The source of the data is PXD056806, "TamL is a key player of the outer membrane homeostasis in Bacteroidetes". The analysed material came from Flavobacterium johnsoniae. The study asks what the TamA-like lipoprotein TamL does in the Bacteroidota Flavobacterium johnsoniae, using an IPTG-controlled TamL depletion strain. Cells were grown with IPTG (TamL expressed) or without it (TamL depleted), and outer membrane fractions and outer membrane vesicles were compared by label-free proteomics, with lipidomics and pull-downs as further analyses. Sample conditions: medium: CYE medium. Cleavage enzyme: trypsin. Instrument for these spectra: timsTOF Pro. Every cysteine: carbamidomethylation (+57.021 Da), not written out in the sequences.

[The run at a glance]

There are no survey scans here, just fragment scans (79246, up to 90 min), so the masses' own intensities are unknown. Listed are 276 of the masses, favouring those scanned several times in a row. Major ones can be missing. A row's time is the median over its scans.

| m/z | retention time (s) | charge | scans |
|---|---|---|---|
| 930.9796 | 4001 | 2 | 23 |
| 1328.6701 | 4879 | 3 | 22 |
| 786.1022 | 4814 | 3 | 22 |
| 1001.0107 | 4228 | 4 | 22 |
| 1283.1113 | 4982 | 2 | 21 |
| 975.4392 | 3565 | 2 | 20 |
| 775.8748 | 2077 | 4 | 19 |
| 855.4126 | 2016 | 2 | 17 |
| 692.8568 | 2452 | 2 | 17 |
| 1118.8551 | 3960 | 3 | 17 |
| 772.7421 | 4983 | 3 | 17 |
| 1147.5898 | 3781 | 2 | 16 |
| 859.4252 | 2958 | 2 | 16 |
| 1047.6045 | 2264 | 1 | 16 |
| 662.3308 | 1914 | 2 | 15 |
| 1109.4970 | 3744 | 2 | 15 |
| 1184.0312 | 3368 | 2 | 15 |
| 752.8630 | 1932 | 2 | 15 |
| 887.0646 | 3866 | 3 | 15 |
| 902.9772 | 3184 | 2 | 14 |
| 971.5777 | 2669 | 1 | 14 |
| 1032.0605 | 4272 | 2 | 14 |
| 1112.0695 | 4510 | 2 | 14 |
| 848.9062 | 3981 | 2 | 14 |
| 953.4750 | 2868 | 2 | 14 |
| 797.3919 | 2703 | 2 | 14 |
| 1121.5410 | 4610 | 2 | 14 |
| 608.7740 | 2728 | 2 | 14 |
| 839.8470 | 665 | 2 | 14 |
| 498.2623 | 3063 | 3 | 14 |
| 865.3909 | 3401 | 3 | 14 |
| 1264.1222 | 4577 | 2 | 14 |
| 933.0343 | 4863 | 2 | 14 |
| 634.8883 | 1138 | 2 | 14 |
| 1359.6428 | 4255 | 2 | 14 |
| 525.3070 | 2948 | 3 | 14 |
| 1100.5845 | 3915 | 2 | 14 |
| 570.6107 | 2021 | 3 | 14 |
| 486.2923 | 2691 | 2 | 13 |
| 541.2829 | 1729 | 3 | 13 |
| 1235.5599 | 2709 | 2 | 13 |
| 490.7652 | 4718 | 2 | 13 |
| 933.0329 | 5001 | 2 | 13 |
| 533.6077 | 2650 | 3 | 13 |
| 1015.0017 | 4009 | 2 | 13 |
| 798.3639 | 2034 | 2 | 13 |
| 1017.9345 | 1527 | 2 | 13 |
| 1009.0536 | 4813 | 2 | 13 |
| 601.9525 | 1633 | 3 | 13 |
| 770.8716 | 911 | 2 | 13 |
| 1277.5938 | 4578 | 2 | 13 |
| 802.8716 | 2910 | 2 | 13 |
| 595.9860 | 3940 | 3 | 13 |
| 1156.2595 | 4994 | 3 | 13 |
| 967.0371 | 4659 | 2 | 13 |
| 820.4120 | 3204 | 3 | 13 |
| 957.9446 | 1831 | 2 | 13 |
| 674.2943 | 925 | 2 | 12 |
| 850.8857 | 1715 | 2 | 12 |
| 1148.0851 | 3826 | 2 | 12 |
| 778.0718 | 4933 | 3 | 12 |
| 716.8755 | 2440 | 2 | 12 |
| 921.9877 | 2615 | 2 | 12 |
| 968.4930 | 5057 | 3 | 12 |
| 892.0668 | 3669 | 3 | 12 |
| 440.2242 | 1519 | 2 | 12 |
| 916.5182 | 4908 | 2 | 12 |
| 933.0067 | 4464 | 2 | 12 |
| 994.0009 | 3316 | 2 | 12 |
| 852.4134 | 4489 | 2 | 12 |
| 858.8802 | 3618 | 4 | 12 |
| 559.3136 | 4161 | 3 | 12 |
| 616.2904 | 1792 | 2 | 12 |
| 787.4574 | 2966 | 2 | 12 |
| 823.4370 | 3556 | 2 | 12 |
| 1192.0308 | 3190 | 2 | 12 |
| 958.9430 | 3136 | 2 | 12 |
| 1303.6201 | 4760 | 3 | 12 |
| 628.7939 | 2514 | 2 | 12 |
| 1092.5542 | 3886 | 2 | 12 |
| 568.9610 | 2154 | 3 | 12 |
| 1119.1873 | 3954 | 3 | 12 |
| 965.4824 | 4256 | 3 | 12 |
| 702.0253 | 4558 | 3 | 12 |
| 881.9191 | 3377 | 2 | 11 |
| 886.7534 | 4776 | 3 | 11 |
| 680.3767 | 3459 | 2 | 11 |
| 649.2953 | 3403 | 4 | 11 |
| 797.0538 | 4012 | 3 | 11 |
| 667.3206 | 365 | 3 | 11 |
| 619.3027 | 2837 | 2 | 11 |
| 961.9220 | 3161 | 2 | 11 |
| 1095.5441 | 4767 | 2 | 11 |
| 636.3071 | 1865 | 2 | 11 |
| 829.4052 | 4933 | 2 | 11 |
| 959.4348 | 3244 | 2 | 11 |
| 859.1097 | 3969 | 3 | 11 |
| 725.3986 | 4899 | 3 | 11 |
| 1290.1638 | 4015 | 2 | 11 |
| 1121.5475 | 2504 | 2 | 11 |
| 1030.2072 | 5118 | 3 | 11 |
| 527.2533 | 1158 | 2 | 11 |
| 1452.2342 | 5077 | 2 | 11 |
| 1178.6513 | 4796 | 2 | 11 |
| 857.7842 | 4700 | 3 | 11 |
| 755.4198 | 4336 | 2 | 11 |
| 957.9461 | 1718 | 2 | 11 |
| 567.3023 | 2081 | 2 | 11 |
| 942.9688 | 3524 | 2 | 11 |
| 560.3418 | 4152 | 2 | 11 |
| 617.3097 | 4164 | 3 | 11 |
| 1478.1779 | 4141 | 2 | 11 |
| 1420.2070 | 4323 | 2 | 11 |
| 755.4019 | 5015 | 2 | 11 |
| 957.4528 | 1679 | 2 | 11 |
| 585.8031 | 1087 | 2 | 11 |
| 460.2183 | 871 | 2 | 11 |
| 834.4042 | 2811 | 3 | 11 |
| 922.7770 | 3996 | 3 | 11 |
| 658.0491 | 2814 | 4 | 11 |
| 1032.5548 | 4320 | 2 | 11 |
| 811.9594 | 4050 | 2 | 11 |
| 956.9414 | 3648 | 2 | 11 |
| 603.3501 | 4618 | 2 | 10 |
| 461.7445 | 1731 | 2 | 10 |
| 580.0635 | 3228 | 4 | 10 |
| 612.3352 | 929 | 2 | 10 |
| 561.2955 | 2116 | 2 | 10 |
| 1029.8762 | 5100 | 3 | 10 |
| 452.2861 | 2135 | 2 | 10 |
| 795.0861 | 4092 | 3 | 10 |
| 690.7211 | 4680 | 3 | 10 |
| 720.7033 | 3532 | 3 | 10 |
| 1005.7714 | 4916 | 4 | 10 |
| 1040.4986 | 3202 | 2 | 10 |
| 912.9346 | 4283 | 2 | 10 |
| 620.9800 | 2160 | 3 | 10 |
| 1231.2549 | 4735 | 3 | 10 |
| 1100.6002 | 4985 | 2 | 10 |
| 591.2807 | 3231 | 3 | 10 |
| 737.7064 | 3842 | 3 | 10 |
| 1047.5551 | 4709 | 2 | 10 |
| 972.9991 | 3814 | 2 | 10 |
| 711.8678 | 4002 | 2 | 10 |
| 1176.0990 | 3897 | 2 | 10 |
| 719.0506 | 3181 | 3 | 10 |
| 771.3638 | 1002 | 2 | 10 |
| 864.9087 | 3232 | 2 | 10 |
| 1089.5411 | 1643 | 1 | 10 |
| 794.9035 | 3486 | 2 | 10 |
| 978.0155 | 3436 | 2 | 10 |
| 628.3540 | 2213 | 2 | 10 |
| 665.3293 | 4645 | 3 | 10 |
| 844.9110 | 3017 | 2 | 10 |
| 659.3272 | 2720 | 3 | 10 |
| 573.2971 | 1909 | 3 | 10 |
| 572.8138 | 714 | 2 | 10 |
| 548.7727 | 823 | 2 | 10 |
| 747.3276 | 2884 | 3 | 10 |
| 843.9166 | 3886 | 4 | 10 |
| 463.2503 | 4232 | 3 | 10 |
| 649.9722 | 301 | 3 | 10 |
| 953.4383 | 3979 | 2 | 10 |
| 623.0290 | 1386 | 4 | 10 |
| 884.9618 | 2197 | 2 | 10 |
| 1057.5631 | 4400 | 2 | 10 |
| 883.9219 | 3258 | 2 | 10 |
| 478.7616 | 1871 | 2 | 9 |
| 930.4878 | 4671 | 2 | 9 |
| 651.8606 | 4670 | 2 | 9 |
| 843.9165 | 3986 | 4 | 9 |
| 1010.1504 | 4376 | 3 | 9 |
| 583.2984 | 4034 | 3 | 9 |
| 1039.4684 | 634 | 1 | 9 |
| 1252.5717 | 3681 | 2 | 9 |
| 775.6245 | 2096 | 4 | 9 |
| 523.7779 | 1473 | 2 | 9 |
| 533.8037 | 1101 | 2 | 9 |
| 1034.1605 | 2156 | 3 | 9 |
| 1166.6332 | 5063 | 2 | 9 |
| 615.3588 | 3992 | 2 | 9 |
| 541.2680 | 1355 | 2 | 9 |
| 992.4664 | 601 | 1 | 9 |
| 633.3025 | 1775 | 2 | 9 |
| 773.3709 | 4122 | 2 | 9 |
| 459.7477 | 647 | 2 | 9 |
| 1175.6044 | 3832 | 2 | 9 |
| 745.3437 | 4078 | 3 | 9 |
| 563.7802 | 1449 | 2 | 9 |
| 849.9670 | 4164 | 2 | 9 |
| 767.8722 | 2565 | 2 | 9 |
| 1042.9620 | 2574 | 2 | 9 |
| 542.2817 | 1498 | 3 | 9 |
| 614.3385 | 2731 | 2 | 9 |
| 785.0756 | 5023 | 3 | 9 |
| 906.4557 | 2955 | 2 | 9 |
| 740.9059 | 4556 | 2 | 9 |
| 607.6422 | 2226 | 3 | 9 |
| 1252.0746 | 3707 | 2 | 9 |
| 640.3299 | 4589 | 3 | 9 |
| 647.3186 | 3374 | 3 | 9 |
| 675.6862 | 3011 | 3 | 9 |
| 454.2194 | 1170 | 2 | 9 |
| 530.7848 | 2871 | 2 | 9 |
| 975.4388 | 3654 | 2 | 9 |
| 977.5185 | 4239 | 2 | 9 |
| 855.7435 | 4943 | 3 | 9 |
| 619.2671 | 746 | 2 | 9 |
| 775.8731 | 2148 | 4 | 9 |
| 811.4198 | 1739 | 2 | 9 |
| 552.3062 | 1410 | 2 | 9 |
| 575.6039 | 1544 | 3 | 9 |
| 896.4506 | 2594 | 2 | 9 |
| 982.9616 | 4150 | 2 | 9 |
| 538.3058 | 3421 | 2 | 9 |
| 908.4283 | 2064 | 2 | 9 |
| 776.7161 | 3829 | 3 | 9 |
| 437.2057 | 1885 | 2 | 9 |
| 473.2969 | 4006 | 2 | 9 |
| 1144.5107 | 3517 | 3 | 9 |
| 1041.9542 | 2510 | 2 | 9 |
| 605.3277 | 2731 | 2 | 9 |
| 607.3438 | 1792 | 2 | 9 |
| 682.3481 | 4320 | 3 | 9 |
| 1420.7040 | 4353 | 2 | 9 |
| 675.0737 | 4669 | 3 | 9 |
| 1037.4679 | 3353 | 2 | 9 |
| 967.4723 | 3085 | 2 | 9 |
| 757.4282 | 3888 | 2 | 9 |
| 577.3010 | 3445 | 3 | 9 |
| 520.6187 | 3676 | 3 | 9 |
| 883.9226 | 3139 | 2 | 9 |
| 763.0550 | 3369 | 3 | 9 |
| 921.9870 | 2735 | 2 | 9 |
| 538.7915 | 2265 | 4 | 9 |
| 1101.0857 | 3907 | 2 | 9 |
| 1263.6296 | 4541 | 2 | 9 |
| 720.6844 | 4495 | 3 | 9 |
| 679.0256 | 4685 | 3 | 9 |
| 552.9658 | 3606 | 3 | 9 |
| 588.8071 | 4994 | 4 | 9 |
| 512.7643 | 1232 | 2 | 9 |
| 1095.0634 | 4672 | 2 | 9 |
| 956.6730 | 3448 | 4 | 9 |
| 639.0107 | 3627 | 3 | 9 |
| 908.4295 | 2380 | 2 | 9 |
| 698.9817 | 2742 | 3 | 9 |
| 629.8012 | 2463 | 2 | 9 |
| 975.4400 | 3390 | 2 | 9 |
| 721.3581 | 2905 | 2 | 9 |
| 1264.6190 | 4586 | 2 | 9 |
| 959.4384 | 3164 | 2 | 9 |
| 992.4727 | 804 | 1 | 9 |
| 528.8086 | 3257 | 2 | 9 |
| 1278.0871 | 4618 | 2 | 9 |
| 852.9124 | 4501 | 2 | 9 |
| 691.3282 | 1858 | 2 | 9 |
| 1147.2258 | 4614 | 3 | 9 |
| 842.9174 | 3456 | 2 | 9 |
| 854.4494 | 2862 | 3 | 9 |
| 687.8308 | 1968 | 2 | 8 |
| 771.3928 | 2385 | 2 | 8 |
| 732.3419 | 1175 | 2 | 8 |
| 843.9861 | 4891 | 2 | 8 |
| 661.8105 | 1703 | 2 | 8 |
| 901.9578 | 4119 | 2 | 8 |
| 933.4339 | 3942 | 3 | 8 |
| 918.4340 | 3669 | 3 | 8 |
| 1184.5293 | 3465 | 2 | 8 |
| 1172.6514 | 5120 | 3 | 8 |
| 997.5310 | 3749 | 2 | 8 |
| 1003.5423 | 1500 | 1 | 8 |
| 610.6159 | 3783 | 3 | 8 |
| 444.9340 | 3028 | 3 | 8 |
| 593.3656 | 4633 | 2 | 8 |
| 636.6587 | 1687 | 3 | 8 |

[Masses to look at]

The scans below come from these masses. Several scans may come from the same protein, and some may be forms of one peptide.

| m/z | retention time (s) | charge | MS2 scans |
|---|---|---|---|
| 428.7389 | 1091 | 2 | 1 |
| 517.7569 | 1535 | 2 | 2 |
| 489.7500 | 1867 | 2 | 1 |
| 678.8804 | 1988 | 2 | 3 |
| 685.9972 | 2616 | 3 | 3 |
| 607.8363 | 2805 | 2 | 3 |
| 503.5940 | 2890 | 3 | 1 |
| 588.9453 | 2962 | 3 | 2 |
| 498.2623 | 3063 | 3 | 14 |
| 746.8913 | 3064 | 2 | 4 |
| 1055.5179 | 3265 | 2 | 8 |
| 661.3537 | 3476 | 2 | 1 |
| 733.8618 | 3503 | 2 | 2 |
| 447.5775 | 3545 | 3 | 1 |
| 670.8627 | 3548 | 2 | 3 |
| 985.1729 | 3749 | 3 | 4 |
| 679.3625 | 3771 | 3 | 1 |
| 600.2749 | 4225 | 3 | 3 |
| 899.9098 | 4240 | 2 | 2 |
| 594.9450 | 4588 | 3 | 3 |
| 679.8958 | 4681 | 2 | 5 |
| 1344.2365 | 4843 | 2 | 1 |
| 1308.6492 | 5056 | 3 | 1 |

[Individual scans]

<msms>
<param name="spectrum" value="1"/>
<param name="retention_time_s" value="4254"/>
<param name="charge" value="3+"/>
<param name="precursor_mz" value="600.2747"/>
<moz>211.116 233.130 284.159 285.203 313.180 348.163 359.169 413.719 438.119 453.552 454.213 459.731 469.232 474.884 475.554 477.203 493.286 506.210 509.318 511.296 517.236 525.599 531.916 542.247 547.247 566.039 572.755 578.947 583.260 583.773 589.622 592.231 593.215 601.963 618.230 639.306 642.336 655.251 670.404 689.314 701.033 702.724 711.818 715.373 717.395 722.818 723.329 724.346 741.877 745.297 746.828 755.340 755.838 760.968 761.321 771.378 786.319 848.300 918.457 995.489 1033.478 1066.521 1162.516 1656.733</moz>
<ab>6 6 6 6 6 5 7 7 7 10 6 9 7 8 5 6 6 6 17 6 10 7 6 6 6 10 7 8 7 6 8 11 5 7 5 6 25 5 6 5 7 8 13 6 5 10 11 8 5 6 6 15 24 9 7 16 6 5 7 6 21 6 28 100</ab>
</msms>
Candidates:
1) AAFSM[Oxidation]LEDFEMNLHK, 99%
From: Regulator of cell morphogenesis and NO signaling (SAMN05444388_11232, A0A1M6ZMF3)
Ions assigned:
- b4-H2O, 359.169
- y7++, 459.731
- internal-SM[Oxidation]LE, 477.203
- y4-H2O, 493.286
- b5-H2O, 506.210
- y4, 511.296
- y8++, 517.236
- y9-H2O++, 572.755
- y5, 642.336
- y11++, 711.818
- y12-NH3++, 746.828
- y12++, 755.340
- y12++ M+1, 755.838
- y6, 771.378
- y7, 918.457
- y8, 1033.478
- y9, 1162.516
- y13, 1656.733

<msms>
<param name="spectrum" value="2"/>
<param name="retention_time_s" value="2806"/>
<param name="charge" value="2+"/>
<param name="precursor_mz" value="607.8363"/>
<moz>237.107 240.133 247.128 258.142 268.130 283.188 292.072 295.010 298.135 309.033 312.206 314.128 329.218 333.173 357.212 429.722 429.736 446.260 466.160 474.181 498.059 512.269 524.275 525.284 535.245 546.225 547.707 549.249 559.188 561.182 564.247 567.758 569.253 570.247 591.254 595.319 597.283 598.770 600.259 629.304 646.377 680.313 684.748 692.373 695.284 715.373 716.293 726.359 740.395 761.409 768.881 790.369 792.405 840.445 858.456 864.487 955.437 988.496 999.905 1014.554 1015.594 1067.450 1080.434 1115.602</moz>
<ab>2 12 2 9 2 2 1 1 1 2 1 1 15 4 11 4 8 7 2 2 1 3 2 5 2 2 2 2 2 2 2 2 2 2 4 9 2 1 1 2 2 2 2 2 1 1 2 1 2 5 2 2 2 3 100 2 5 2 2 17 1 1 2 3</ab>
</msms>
Candidates:
1) VTGVPDTVLGEK, 99%
From: Acyl-CoA synthetase (AMP-forming)/AMP-acid ligase II-like protein (Fjoh_4782, A5FAI7)
Ions assigned:
- b3-H2O, 240.133
- b3, 258.142
- a4, 329.218
- y3, 333.173
- b4, 357.212
- y8++, 429.736
- y4, 446.260
- y6, 646.377
- y7, 761.409
- y8-H2O, 840.445
- y8, 858.456
- b9-H2O, 864.487
- y10, 1014.554
- y11, 1115.602

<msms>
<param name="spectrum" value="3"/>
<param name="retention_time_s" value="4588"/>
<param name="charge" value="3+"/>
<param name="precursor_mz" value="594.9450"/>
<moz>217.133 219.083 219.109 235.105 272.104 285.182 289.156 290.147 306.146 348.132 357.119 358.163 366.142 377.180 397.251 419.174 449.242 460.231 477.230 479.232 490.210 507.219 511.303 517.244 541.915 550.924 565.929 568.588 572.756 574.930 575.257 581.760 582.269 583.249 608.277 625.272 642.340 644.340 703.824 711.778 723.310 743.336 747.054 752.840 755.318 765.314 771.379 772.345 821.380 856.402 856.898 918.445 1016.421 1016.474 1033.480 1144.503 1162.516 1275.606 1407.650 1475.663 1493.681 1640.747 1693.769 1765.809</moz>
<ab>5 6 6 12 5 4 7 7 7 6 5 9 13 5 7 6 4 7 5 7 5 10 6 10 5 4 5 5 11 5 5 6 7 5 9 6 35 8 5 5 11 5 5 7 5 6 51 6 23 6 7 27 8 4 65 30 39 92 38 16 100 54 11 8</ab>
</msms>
Relative to scan 1, the neutral mass is about 15.99 Da lighter. Shared peaks include that scan's y4, y5, y6, y7, y8, y8++ and y9. Shifted by that mass, divided by the ion's charge: scan 1's y11++ to 703.824, y13 to 1640.747.
Candidates:
1) AAFSMLEDFEMNLHK, 99%
From: Regulator of cell morphogenesis and NO signaling (SAMN05444388_11232, A0A1M6ZMF3)
Ions assigned:
- internal-FS, 235.105
- b3, 290.147
- internal-AFS, 306.146
- internal-LED, 358.163
- b4, 377.180
- y3, 397.251
- internal-FSML, 479.232
- b5-H2O, 490.210
- y4, 511.303
- y8++, 517.244
- y9-H2O++, 572.756
- y9++, 581.760
- y5, 642.340
- y11++, 703.824
- y6, 771.379
- y14++, 856.402
- y14++ M+1, 856.898
- y7, 918.445
- y8, 1033.480
- y9-H2O, 1144.503
- y9, 1162.516
- y10, 1275.606
- y12-H2O, 1475.663
- y12, 1493.681
- y13, 1640.747
- y14-H2O, 1693.769

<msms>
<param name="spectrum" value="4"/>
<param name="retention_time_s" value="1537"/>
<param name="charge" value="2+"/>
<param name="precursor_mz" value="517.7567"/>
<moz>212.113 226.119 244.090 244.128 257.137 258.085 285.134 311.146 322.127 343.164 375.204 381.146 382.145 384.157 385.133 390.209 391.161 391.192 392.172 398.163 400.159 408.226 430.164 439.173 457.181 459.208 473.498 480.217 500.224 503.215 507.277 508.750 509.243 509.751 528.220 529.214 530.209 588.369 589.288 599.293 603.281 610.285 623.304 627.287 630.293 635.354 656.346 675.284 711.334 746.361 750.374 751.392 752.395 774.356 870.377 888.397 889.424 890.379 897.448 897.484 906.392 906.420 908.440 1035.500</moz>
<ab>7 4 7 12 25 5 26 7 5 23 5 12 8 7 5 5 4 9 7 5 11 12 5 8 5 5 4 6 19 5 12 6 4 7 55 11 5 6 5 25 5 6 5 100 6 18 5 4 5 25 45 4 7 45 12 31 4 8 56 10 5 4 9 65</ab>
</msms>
Candidates:
1) HFDGAVFNK, 99%
From: Predicted acyltransferase (SAMN05444388_102382, A0A1M5J5B7)
Ions assigned:
- internal-DGA, 244.090
- y2-NH3, 244.128
- a2, 257.137
- b2, 285.134
- internal-DGAV, 343.164
- internal-GAVF, 375.204
- b3-H2O, 382.145
- internal-FDGA, 391.161
- y3-NH3, 391.192
- b3, 400.159
- y3, 408.226
- b4-H2O, 439.173
- b4, 457.181
- a5, 500.224
- prec-H2O++, 508.750
- prec-NH3++, 509.243
- b5, 528.220
- a6, 599.293
- b6, 627.287
- y6, 635.354
- a7, 746.361
- y7, 750.374
- b7, 774.356
- b8-H2O, 870.377
- b8, 888.397
- y8, 897.448

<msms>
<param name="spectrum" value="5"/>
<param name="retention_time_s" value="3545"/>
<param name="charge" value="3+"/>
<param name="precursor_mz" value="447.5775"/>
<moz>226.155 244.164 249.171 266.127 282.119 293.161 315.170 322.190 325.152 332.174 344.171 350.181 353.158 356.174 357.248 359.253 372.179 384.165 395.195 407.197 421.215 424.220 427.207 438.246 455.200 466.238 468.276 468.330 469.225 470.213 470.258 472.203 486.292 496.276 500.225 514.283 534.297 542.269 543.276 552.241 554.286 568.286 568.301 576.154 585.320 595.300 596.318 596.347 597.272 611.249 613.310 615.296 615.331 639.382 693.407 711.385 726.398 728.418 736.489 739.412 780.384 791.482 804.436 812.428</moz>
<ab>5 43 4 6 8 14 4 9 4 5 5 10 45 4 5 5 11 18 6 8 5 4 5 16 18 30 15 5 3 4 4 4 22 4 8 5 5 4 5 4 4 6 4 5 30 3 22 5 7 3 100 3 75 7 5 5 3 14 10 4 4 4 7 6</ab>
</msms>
Candidates:
1) SGHALFIEELPK, 99%
From: Alpha/beta hydrolase fold protein (Fjoh_3736, A5FDH2)
Ions assigned:
- y2-H2O, 226.155
- y2, 244.164
- b3, 282.119
- b4, 353.158
- y3, 357.248
- internal-IEE, 372.179
- y7++, 438.246
- b5, 466.238
- y4-H2O, 468.276
- internal-EELP, 469.225
- y4, 486.292
- b6-H2O, 595.300
- b6, 613.310
- y5, 615.331
- y6-NH3, 711.385
- b7, 726.398
- y6, 728.418

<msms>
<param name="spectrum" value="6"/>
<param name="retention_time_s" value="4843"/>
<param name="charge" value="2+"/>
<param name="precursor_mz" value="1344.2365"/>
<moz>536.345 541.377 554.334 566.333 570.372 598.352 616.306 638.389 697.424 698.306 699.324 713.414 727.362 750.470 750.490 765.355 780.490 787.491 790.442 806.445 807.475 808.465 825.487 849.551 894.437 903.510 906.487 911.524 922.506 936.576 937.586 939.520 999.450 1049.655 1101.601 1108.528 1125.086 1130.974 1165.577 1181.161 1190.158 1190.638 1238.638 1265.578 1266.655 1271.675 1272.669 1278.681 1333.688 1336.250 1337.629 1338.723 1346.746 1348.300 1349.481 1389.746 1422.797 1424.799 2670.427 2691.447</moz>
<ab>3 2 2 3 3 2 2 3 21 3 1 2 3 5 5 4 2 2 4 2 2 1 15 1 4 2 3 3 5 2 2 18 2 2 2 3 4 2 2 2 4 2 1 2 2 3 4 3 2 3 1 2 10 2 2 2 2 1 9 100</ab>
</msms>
Candidates:
1) VLGSIQVQNPETGGEEISVLTLIYK, 90%
From: Predicted acyltransferase (SAMN05444388_102382, A0A1M5J5B7)
Ions assigned:
- y4, 536.345
- b6, 598.352
- b7, 697.424
- y6, 750.470
- b8-H2O, 807.475
- b8-NH3, 808.465
- b8, 825.487
- y7, 849.551
- a9, 911.524
- b9-NH3, 922.506
- y8, 936.576
- y8 M+1, 937.586
- b9, 939.520
- y9, 1049.655
- b12, 1266.655
- y12-H2O, 1346.746

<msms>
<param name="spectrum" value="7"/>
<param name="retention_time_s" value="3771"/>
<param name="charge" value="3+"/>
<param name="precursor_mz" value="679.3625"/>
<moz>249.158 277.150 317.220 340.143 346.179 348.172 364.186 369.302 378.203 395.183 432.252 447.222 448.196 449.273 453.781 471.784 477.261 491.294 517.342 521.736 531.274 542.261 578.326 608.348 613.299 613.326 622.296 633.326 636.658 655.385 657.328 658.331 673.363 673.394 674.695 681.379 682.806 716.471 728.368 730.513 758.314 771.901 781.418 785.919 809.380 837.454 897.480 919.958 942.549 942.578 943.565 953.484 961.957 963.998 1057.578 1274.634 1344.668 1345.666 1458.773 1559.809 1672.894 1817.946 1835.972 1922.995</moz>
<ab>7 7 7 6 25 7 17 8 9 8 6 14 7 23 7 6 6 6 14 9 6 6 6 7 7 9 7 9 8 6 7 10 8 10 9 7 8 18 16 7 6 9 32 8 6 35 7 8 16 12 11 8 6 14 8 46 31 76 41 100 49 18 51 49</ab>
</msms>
Candidates:
1) LSYLTIACGDPEKASIVAK, 99%
From: Glycerol-3-phosphate dehydrogenase (SAMN05444388_10950, A0A1M5RXL9)
Ions assigned:
- y3, 317.220
- b3-H2O, 346.179
- b3, 364.186
- internal-YLT, 378.203
- a4, 449.273
- y9++, 471.784
- b4, 477.261
- y5, 517.342
- b5, 578.326
- prec-H2O+++, 673.363
- b6-H2O, 673.394
- y7, 716.471
- y15-NH3++, 771.901
- y9, 942.549
- y18-NH3++, 953.484
- y10, 1057.578
- y12, 1274.634
- y13, 1345.666
- y14, 1458.773
- y15, 1559.809
- y16, 1672.894
- y17-H2O, 1817.946
- y17, 1835.972
- y18, 1922.995

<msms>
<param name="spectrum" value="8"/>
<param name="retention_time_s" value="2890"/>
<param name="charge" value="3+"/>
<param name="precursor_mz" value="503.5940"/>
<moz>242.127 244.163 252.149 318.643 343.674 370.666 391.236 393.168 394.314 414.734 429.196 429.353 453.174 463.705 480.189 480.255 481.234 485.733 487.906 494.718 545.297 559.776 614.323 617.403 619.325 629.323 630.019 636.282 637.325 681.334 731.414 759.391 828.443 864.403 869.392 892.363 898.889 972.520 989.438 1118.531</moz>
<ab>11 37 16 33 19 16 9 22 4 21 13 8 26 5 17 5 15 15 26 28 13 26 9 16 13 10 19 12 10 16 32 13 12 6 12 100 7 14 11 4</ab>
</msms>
Candidates:
1) HIHM[Oxidation]ENNILFPK, 90%
From: Regulator of cell morphogenesis and NO signaling (SAMN05444388_11232, A0A1M6ZMF3)
Ions assigned:
- y2, 244.163
- y3, 391.236
- y7-NH3++, 414.734
- b8-NH3++, 494.718
- b9++, 559.776
- y5, 617.403
- b7, 892.363
- b9, 1118.531

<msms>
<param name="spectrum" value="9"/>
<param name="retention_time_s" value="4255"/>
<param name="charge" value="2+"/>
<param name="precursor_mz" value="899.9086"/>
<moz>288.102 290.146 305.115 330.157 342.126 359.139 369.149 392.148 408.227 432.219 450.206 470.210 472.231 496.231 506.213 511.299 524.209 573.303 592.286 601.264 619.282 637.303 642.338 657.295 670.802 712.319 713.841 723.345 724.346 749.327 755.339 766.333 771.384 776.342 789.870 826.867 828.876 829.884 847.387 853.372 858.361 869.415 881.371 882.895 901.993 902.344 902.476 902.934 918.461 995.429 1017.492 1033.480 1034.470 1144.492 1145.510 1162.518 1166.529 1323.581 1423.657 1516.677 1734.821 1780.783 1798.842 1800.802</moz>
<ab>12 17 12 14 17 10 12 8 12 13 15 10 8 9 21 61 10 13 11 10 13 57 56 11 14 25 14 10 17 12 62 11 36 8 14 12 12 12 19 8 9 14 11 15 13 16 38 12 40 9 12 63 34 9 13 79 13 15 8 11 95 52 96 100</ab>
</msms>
The same neutral mass as scan 1, at another charge and at about the same time. The peaks in common include that scan's y4, y5, y6, y7, y8, y9 and y12++.
Candidates:
1) AAFSM[Oxidation]LEDFEMNLHK, 99%
From: Regulator of cell morphogenesis and NO signaling (SAMN05444388_11232, A0A1M6ZMF3)
Ions assigned:
- b3, 290.146
- internal-EDF, 392.148
- internal-MNLH, 496.231
- b5-H2O, 506.213
- y4, 511.299
- b5, 524.209
- b6-CH4SO, 573.303
- b6-H2O, 619.282
- b6, 637.303
- y5, 642.338
- y12-CH4SO++, 723.345
- y12++, 755.339
- b7, 766.333
- y6, 771.384
- b14++, 826.867
- y13++, 828.876
- a8, 853.372
- b8, 881.371
- y7, 918.461
- y8, 1033.480
- y9-H2O, 1144.492
- y9-NH3, 1145.510
- y9, 1162.518

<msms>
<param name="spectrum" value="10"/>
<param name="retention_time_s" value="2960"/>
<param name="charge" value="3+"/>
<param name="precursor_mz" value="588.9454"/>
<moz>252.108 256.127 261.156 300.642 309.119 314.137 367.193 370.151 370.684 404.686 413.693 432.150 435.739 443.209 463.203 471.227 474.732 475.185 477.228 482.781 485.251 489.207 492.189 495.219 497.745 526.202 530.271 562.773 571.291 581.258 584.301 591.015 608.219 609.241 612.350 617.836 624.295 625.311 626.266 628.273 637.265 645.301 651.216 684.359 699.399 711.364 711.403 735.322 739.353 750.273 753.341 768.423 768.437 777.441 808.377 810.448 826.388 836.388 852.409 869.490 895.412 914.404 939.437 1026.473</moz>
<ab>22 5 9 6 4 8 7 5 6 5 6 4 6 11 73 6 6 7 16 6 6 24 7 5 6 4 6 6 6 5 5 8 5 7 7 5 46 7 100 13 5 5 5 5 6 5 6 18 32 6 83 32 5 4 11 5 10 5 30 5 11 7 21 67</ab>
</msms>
Candidates:
1) HNPNYLSSVEFDTNK, 99%
From: Glycerol-3-phosphate dehydrogenase (SAMN05444388_10950, A0A1M5RXL9)
Ions assigned:
- b2, 252.108
- y2, 261.156
- b7-H2O++, 404.686
- b7++, 413.693
- b4, 463.203
- y4, 477.228
- internal-NPNY, 489.207
- b9-H2O++, 497.745
- b5-NH3, 609.241
- y5, 624.295
- b5, 626.266
- y6-H2O, 735.322
- b6, 739.353
- y6, 753.341
- b7-H2O, 808.377
- b7, 826.388
- y7, 852.409
- b8-H2O, 895.412
- y8, 939.437
- y9, 1026.473

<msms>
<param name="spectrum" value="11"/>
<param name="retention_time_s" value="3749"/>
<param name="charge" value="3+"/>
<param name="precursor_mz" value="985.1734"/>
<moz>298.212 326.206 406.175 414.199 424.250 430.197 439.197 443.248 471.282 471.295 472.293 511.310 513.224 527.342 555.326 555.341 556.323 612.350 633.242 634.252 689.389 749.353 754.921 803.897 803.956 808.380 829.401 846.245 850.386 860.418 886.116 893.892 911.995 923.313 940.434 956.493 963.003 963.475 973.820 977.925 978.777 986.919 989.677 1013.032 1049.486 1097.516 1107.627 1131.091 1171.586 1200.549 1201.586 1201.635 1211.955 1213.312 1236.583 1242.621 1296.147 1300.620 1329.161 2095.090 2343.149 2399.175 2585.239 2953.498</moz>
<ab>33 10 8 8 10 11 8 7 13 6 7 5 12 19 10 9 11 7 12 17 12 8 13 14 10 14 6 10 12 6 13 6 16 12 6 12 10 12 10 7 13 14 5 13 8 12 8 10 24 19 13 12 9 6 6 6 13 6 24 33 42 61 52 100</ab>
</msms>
Candidates:
1) AIIAWGSCATTGCVQAAKPNPTGAVPINK, 90%
From: Hydrogenase (NiFe) small subunit HydA (Fjoh_3906, A5FD04)
Ions assigned:
- b3, 298.212
- y4, 471.295
- b5, 555.326
- b6, 612.350
- y14++, 689.389
- b19-H2O++, 963.475
- y11, 1107.627
- y23++, 1171.586
- y21, 2095.090
- y24, 2399.175
- y25, 2585.239
- prec, 2953.498

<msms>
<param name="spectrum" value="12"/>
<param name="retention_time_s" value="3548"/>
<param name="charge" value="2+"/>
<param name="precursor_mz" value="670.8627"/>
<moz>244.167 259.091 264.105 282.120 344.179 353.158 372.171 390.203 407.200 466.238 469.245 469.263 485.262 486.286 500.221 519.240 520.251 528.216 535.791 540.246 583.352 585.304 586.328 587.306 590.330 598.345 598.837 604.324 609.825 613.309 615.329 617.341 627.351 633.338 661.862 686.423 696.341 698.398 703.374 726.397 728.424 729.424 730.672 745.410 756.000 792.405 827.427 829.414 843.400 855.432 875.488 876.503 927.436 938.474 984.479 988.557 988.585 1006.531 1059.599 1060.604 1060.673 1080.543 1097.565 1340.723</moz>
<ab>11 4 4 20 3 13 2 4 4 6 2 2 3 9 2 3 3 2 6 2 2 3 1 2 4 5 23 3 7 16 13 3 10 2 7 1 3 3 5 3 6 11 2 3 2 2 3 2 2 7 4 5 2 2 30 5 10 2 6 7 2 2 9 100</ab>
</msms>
Same neutral mass as scan 5, at another charge and at about the same time. The peaks in common include that scan's b4, b5, b6, b7, y2, y4, y5 and y6.
Candidates:
1) SGHALFIEELPK, 99%
From: Alpha/beta hydrolase fold protein (Fjoh_3736, A5FDH2)
Ions assigned:
- y2, 244.167
- internal-EE, 259.091
- b3-H2O, 264.105
- b3, 282.120
- b4, 353.158
- internal-FIE, 390.203
- b5, 466.238
- y4-NH3, 469.263
- internal-IEEL, 485.262
- y4, 486.286
- y10-NH3++, 590.330
- y10++, 598.837
- b6, 613.309
- y5, 615.329
- y11++, 627.351
- prec-H2O++, 661.862
- a7, 698.398
- b7, 726.397
- y6, 728.424
- b8, 855.432
- y7, 875.488
- b9, 984.479
- y8, 988.585
- y9, 1059.599
- y9 M+1, 1060.604
- b10, 1097.565
- prec, 1340.723

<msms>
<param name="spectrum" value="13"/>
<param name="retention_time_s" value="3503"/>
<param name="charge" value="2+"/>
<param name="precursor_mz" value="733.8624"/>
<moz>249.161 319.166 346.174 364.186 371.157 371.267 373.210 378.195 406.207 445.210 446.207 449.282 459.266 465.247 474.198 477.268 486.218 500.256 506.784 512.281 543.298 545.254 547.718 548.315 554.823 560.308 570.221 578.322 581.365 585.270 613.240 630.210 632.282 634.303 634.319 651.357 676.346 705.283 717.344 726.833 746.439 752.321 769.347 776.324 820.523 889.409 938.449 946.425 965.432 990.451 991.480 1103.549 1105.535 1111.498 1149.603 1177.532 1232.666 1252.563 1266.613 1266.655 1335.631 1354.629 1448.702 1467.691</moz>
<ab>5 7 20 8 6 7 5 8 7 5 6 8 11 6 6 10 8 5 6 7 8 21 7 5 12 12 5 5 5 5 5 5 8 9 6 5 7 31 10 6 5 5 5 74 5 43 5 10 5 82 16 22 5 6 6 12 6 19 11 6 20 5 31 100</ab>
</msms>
Relative to scan 7, this peptide measures about 569.36 Da lighter. Shared peaks include scan 7's b3, b4 and b5. Shifted by that mass: scan 7's y12 to 705.283 (y6 here), y13 to 776.324 (y7 here), y14 to 889.409 (y8 here), y15 to 990.451 (y9 here), y16 to 1103.549 (y10 here).
Candidates:
1) LSYLTIACGDPEK, 99%
From: Glycerol-3-phosphate dehydrogenase (SAMN05444388_10950, A0A1M5RXL9)
Ions assigned:
- b3-H2O, 346.174
- b3, 364.186
- y3, 373.210
- y8++, 445.210
- internal-TIAC, 446.207
- b4-H2O, 459.266
- b4, 477.268
- y5, 545.254
- b5-H2O, 560.308
- b5, 578.322
- y6, 705.283
- y7, 776.324
- y8, 889.409
- y9, 990.451
- y10, 1103.549
- y11, 1266.613
- y12-H2O, 1335.631

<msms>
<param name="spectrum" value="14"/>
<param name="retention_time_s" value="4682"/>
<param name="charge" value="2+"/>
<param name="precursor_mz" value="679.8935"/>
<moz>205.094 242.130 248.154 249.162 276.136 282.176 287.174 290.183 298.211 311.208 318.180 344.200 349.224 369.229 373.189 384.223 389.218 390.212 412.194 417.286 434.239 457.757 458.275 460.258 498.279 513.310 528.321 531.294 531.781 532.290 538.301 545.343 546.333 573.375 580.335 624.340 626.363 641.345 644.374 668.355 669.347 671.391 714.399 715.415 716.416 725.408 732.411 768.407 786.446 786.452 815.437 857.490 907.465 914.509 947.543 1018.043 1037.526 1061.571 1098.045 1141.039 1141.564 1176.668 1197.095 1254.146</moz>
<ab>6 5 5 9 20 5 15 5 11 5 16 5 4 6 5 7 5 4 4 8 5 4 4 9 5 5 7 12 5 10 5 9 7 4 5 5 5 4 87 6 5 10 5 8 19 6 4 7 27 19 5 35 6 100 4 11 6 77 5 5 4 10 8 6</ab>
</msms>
Candidates:
1) LALFGAAAPLWTK, 99%
From: Alpha/beta hydrolase fold protein (Fjoh_3736, A5FDH2)
Ions assigned:
- internal-FGA, 276.136
- b3, 298.211
- internal-LFG, 318.180
- internal-ALFG, 389.218
- y3, 434.239
- y9++, 457.757
- y10++, 531.294
- b7-H2O, 626.363
- b7, 644.374
- prec-NH3++, 671.391
- b8, 715.415
- y7, 786.452
- y8, 857.490
- y9, 914.509
- y10, 1061.571

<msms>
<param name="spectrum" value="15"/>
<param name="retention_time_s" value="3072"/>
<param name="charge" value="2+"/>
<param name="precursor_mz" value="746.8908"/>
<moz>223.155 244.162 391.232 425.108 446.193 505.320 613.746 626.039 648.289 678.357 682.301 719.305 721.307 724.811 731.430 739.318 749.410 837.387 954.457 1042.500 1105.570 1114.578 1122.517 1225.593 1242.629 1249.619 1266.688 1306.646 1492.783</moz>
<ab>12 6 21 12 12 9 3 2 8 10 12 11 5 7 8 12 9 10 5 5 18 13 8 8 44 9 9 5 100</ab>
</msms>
Candidates:
1) HIHMENNILFPK, 99%
From: Regulator of cell morphogenesis and NO signaling (SAMN05444388_11232, A0A1M6ZMF3)
Ions assigned:
- a2, 223.155
- y2, 244.162
- y3, 391.232
- b5, 648.289
- y11++, 678.357
- y9, 1105.570
- y10-NH3, 1225.593
- y10, 1242.629
- b10, 1249.619

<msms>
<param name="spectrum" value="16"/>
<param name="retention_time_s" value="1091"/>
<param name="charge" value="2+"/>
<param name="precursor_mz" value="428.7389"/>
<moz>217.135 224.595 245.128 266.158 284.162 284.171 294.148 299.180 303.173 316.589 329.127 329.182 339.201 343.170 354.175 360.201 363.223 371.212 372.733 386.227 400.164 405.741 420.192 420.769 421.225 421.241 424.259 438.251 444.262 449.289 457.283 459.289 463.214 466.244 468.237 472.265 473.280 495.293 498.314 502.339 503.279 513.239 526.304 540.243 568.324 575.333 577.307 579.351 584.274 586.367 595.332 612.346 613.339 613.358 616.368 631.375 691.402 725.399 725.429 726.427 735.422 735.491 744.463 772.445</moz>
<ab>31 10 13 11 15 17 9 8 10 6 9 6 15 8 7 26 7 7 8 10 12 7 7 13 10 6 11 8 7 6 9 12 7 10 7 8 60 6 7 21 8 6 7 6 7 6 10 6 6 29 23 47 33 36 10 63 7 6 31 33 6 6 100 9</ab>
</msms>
Candidates:
1) MLNLTHK, 90%
From: Acyl-CoA synthetase (AMP-forming)/AMP-acid ligase II-like protein (Fjoh_4782, A5FAI7)
Ions assigned:
- a2, 217.135
- b2, 245.128
- y2, 284.171
- y6++, 363.223
- a4, 444.262
- b4, 472.265
- y5-NH3, 595.332
- y5, 612.346
- y6, 725.429

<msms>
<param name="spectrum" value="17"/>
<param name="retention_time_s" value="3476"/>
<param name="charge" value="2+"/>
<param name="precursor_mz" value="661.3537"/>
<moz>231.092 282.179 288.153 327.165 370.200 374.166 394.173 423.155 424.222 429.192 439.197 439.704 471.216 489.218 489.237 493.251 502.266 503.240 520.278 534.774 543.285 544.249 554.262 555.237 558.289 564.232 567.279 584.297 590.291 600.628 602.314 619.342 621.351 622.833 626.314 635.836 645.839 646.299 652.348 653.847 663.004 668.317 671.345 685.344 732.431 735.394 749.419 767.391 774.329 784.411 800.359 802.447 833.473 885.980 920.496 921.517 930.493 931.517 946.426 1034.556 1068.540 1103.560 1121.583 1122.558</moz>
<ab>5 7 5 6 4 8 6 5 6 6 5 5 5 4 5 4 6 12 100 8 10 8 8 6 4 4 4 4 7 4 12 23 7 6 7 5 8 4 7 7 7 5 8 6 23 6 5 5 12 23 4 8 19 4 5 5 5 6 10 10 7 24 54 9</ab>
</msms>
Candidates:
1) SISNSTLVPFEK, 99%
From: Alpha/beta hydrolase fold protein (Fjoh_3736, A5FDH2)
Ions assigned:
- b3, 288.153
- b5-H2O, 471.216
- b5, 489.237
- y4-H2O, 502.266
- y4-NH3, 503.240
- y4, 520.278
- y5-NH3, 602.314
- y5, 619.342
- prec-H2O++, 652.348
- b7-H2O, 685.344
- y6, 732.431
- b8-H2O, 784.411
- y7, 833.473
- y8, 920.496
- y9, 1034.556
- y10-H2O, 1103.560
- y10, 1121.583

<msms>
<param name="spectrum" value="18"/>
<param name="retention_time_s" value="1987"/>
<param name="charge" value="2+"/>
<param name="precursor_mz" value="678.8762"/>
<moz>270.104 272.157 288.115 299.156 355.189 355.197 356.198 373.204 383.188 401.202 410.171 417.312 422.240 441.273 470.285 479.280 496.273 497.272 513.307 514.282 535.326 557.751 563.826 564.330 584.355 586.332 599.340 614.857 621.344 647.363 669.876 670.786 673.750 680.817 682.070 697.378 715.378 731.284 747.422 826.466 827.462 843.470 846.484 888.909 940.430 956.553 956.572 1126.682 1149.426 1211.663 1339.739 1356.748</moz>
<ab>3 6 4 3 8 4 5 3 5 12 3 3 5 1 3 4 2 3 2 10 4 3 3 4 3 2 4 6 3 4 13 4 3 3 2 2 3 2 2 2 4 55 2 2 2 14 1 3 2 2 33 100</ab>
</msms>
Candidates: no reliable match

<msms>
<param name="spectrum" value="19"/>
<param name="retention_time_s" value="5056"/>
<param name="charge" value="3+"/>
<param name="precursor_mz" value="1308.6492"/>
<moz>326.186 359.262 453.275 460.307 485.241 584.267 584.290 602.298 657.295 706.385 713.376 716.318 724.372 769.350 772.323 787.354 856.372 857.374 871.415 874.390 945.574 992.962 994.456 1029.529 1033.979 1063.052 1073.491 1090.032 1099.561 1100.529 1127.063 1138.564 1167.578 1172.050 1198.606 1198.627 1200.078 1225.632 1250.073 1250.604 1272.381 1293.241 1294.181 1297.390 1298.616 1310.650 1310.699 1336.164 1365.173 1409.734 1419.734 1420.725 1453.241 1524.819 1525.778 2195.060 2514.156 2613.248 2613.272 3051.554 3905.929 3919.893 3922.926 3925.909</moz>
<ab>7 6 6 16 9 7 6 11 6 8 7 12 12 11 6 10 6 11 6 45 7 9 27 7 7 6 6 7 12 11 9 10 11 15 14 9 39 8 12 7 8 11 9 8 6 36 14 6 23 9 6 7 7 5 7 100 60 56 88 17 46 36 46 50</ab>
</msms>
Candidates: no reliable match
A peptide near this m/z would explain some peaks: GGGSLTQDASPLIIVDGFPINSMNDISSSDIETMTVLK, charge 3, m/z 1308.31; its peaks: b8 716.318, b9 787.354, b10 874.390, y12 1310.650, b14 1310.699, y20 2195.060, y24 2613.248, b26 2613.272

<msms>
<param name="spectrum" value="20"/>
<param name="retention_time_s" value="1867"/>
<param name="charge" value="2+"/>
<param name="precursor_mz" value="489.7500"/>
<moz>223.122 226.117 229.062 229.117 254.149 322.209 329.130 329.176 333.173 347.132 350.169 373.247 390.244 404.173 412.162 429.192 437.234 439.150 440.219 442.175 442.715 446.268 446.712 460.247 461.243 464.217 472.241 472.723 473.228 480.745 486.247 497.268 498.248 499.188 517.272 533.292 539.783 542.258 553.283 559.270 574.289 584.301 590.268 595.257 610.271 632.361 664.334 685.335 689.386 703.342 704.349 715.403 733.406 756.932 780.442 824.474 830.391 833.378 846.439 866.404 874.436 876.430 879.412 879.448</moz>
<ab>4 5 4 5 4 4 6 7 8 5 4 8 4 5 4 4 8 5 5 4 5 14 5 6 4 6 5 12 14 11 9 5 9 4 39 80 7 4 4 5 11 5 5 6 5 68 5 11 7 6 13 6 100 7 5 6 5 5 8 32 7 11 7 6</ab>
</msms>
Candidates:
1) NMTVSLADK, 99%
From: Glycerol-3-phosphate dehydrogenase (SAMN05444388_10950, A0A1M5RXL9)
Ions assigned:
- b2-NH3, 229.062
- b3-H2O, 329.130
- y3, 333.173
- b3, 347.132
- y4, 446.268
- prec-H2O++, 480.745
- y5, 533.292
- y6, 632.361
- y7-H2O, 715.403
- y7, 733.406
- y8-H2O, 846.439

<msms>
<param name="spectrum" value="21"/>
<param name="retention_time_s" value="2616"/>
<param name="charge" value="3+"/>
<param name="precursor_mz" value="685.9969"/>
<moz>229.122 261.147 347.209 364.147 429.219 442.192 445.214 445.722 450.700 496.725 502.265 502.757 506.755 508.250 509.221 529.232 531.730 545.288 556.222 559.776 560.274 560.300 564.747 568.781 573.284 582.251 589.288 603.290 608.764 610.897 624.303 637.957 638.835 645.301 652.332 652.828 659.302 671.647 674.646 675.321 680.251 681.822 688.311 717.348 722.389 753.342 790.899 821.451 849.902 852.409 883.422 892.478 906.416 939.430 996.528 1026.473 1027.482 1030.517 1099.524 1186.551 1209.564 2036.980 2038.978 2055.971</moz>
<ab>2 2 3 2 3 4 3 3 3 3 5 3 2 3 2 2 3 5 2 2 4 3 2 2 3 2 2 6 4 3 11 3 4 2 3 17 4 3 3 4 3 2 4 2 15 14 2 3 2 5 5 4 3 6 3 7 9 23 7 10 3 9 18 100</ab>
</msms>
Relative to scan 10, this peptide measures about 291.15 Da heavier. Recurring here: scan 10's y5, y6, y7, y8 and y9. Shifted by that mass: scan 10's b6 to 1030.517 (b8 here).
Candidates:
1) YKHNPNYLSSVEFDTNK, 90%
From: Glycerol-3-phosphate dehydrogenase (SAMN05444388_10950, A0A1M5RXL9)
Ions assigned:
- b3, 429.219
- b7-NH3++, 450.700
- b8-H2O++, 506.755
- y5, 624.303
- b11++, 652.332
- y6, 753.342
- y7, 852.409
- y8, 939.430
- y9, 1026.473
- y9 M+1, 1027.482
- b8, 1030.517
- b9-H2O, 1099.524
- b10-H2O, 1186.551
- prec, 2055.971

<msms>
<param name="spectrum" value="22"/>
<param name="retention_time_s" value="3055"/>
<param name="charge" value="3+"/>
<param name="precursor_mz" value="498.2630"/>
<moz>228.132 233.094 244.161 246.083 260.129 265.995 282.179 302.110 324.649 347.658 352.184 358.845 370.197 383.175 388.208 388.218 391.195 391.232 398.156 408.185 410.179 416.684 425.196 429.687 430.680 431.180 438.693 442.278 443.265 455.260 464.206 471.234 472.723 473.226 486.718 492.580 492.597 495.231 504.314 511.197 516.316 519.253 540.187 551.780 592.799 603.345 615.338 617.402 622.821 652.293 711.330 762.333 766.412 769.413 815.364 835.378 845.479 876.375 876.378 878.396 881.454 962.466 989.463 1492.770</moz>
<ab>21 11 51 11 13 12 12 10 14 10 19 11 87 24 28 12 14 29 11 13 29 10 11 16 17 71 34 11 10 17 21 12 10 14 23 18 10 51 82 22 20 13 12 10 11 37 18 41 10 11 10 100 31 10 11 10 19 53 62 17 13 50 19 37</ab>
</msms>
Relative to scan 8, this peptide measures about 15.99 Da lighter. Recurring here: scan 8's y2, y3 and y5. Moved by the same mass, divided by the ion's charge: scan 8's b7 to 876.378, b9++ to 551.780.
Candidates:
1) HIHMENNILFPK, 99%
From: Regulator of cell morphogenesis and NO signaling (SAMN05444388_11232, A0A1M6ZMF3)
Ions assigned:
- y2, 244.161
- b4++, 260.129
- b5++, 324.649
- b3-H2O, 370.197
- b3, 388.208
- y3, 391.232
- b7-H2O++, 429.687
- b7++, 438.693
- internal-NNIL, 455.260
- b8-NH3++, 486.718
- prec-NH3+++, 492.580
- b8++, 495.231
- y4, 504.314
- b4, 519.253
- b9++, 551.780
- y5, 617.402
- b6, 762.333
- y7, 845.479
- b7, 876.378
- b8, 989.463
- prec, 1492.770
Probable second peptide in the scan: LNYSLLDR, charge 2, m/z 497.27; its peaks: b2 228.132, b3 391.195, y4 516.316, y5 603.345, y6 766.412

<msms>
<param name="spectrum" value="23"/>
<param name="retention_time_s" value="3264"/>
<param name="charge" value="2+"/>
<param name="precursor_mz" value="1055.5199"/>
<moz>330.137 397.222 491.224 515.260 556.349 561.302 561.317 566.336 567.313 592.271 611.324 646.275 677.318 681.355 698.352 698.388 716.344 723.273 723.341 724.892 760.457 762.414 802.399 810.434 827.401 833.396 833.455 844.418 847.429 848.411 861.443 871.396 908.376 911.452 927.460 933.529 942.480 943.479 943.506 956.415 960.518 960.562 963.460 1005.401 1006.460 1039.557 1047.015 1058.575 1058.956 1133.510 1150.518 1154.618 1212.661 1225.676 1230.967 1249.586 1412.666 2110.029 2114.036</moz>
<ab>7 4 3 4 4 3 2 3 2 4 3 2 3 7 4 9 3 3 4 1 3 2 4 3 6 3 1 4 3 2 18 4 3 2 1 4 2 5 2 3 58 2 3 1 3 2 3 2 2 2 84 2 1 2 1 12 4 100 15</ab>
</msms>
Candidates:
1) IAALTNNYVPPAEACNTYK, 90%
From: Regulator of cell morphogenesis and NO signaling (SAMN05444388_11232, A0A1M6ZMF3)
Ions assigned:
- internal-NNYV, 491.224
- b6-H2O, 566.336
- b6-NH3, 567.313
- b7-NH3, 681.355
- b7, 698.388
- a8, 833.455
- b8-NH3, 844.418
- b8, 861.443
- y15++, 871.396
- b9-NH3, 943.479
- y8, 956.415
- b9, 960.518
- y17++, 963.460
- b10-H2O, 1039.557
- prec-NH3++, 1047.015
- y10-NH3, 1133.510
- y10, 1150.518
- b11, 1154.618
- b12, 1225.676
- y11, 1249.586
- y12, 1412.666
- prec, 2110.029

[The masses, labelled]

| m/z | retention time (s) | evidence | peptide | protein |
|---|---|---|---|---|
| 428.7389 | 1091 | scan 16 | MLNLTHK | Acyl-CoA synthetase (AMP-forming)/AMP-acid ligase II-like protein (A5FAI7) |
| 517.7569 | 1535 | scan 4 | HFDGAVFNK | Predicted acyltransferase (A0A1M5J5B7) |
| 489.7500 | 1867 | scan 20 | NMTVSLADK | Glycerol-3-phosphate dehydrogenase (A0A1M5RXL9) |
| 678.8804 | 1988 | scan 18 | unlabelled | - |
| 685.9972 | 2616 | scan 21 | YKHNPNYLSSVEFDTNK | Glycerol-3-phosphate dehydrogenase (A0A1M5RXL9) |
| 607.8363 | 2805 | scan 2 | VTGVPDTVLGEK | Acyl-CoA synthetase (AMP-forming)/AMP-acid ligase II-like protein (A5FAI7) |
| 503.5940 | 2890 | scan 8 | HIHM[Oxidation]ENNILFPK | Regulator of cell morphogenesis and NO signaling (A0A1M6ZMF3) |
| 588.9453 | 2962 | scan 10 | HNPNYLSSVEFDTNK | Glycerol-3-phosphate dehydrogenase (A0A1M5RXL9) |
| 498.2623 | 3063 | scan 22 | HIHMENNILFPK | Regulator of cell morphogenesis and NO signaling (A0A1M6ZMF3) |
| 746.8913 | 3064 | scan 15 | HIHMENNILFPK | Regulator of cell morphogenesis and NO signaling (A0A1M6ZMF3) |
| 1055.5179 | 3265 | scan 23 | IAALTNNYVPPAEACNTYK | Regulator of cell morphogenesis and NO signaling (A0A1M6ZMF3) |
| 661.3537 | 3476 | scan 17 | SISNSTLVPFEK | Alpha/beta hydrolase fold protein (A5FDH2) |
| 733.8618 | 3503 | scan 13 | LSYLTIACGDPEK | Glycerol-3-phosphate dehydrogenase (A0A1M5RXL9) |
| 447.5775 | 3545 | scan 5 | SGHALFIEELPK | Alpha/beta hydrolase fold protein (A5FDH2) |
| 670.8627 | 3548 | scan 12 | SGHALFIEELPK | Alpha/beta hydrolase fold protein (A5FDH2) |
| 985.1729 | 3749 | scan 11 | AIIAWGSCATTGCVQAAKPNPTGAVPINK | Hydrogenase (NiFe) small subunit HydA (A5FD04) |
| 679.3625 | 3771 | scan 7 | LSYLTIACGDPEKASIVAK | Glycerol-3-phosphate dehydrogenase (A0A1M5RXL9) |
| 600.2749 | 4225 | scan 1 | AAFSM[Oxidation]LEDFEMNLHK | Regulator of cell morphogenesis and NO signaling (A0A1M6ZMF3) |
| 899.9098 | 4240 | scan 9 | AAFSM[Oxidation]LEDFEMNLHK | Regulator of cell morphogenesis and NO signaling (A0A1M6ZMF3) |
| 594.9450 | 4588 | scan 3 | AAFSMLEDFEMNLHK | Regulator of cell morphogenesis and NO signaling (A0A1M6ZMF3) |
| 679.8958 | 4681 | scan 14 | LALFGAAAPLWTK | Alpha/beta hydrolase fold protein (A5FDH2) |
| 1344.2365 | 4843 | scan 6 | VLGSIQVQNPETGGEEISVLTLIYK | Predicted acyltransferase (A0A1M5J5B7) |
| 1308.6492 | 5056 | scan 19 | unlabelled | - |

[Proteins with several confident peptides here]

- Scans 1, 3, 8, 9, 15, 22 and 23: 3 peptides of Regulator of cell morphogenesis and NO signaling (SAMN05444388_11232, A0A1M6ZMF3). These scans cover residues 186-231 of its 243 residues.
- Scans 2 and 16: 2 peptides of Acyl-CoA synthetase (AMP-forming)/AMP-acid ligase II-like protein (Fjoh_4782, A5FAI7). These scans cover residues 1-7 and 286-297 of its 348 residues.
- Scans 4 and 6: 2 peptides of Predicted acyltransferase (SAMN05444388_102382, A0A1M5J5B7). These scans cover residues 70-78 and 358-382 of its 423 residues.
- Scans 5, 12, 14 and 17: 3 peptides of Alpha/beta hydrolase fold protein (Fjoh_3736, A5FDH2). These scans cover residues 152-164 and 272-295 of its 305 residues.
- Scans 7, 10, 13, 20 and 21: 5 peptides of Glycerol-3-phosphate dehydrogenase (SAMN05444388_10950, A0A1M5RXL9). These scans cover residues 46-62, 94-102 and 151-169 of its 331 residues.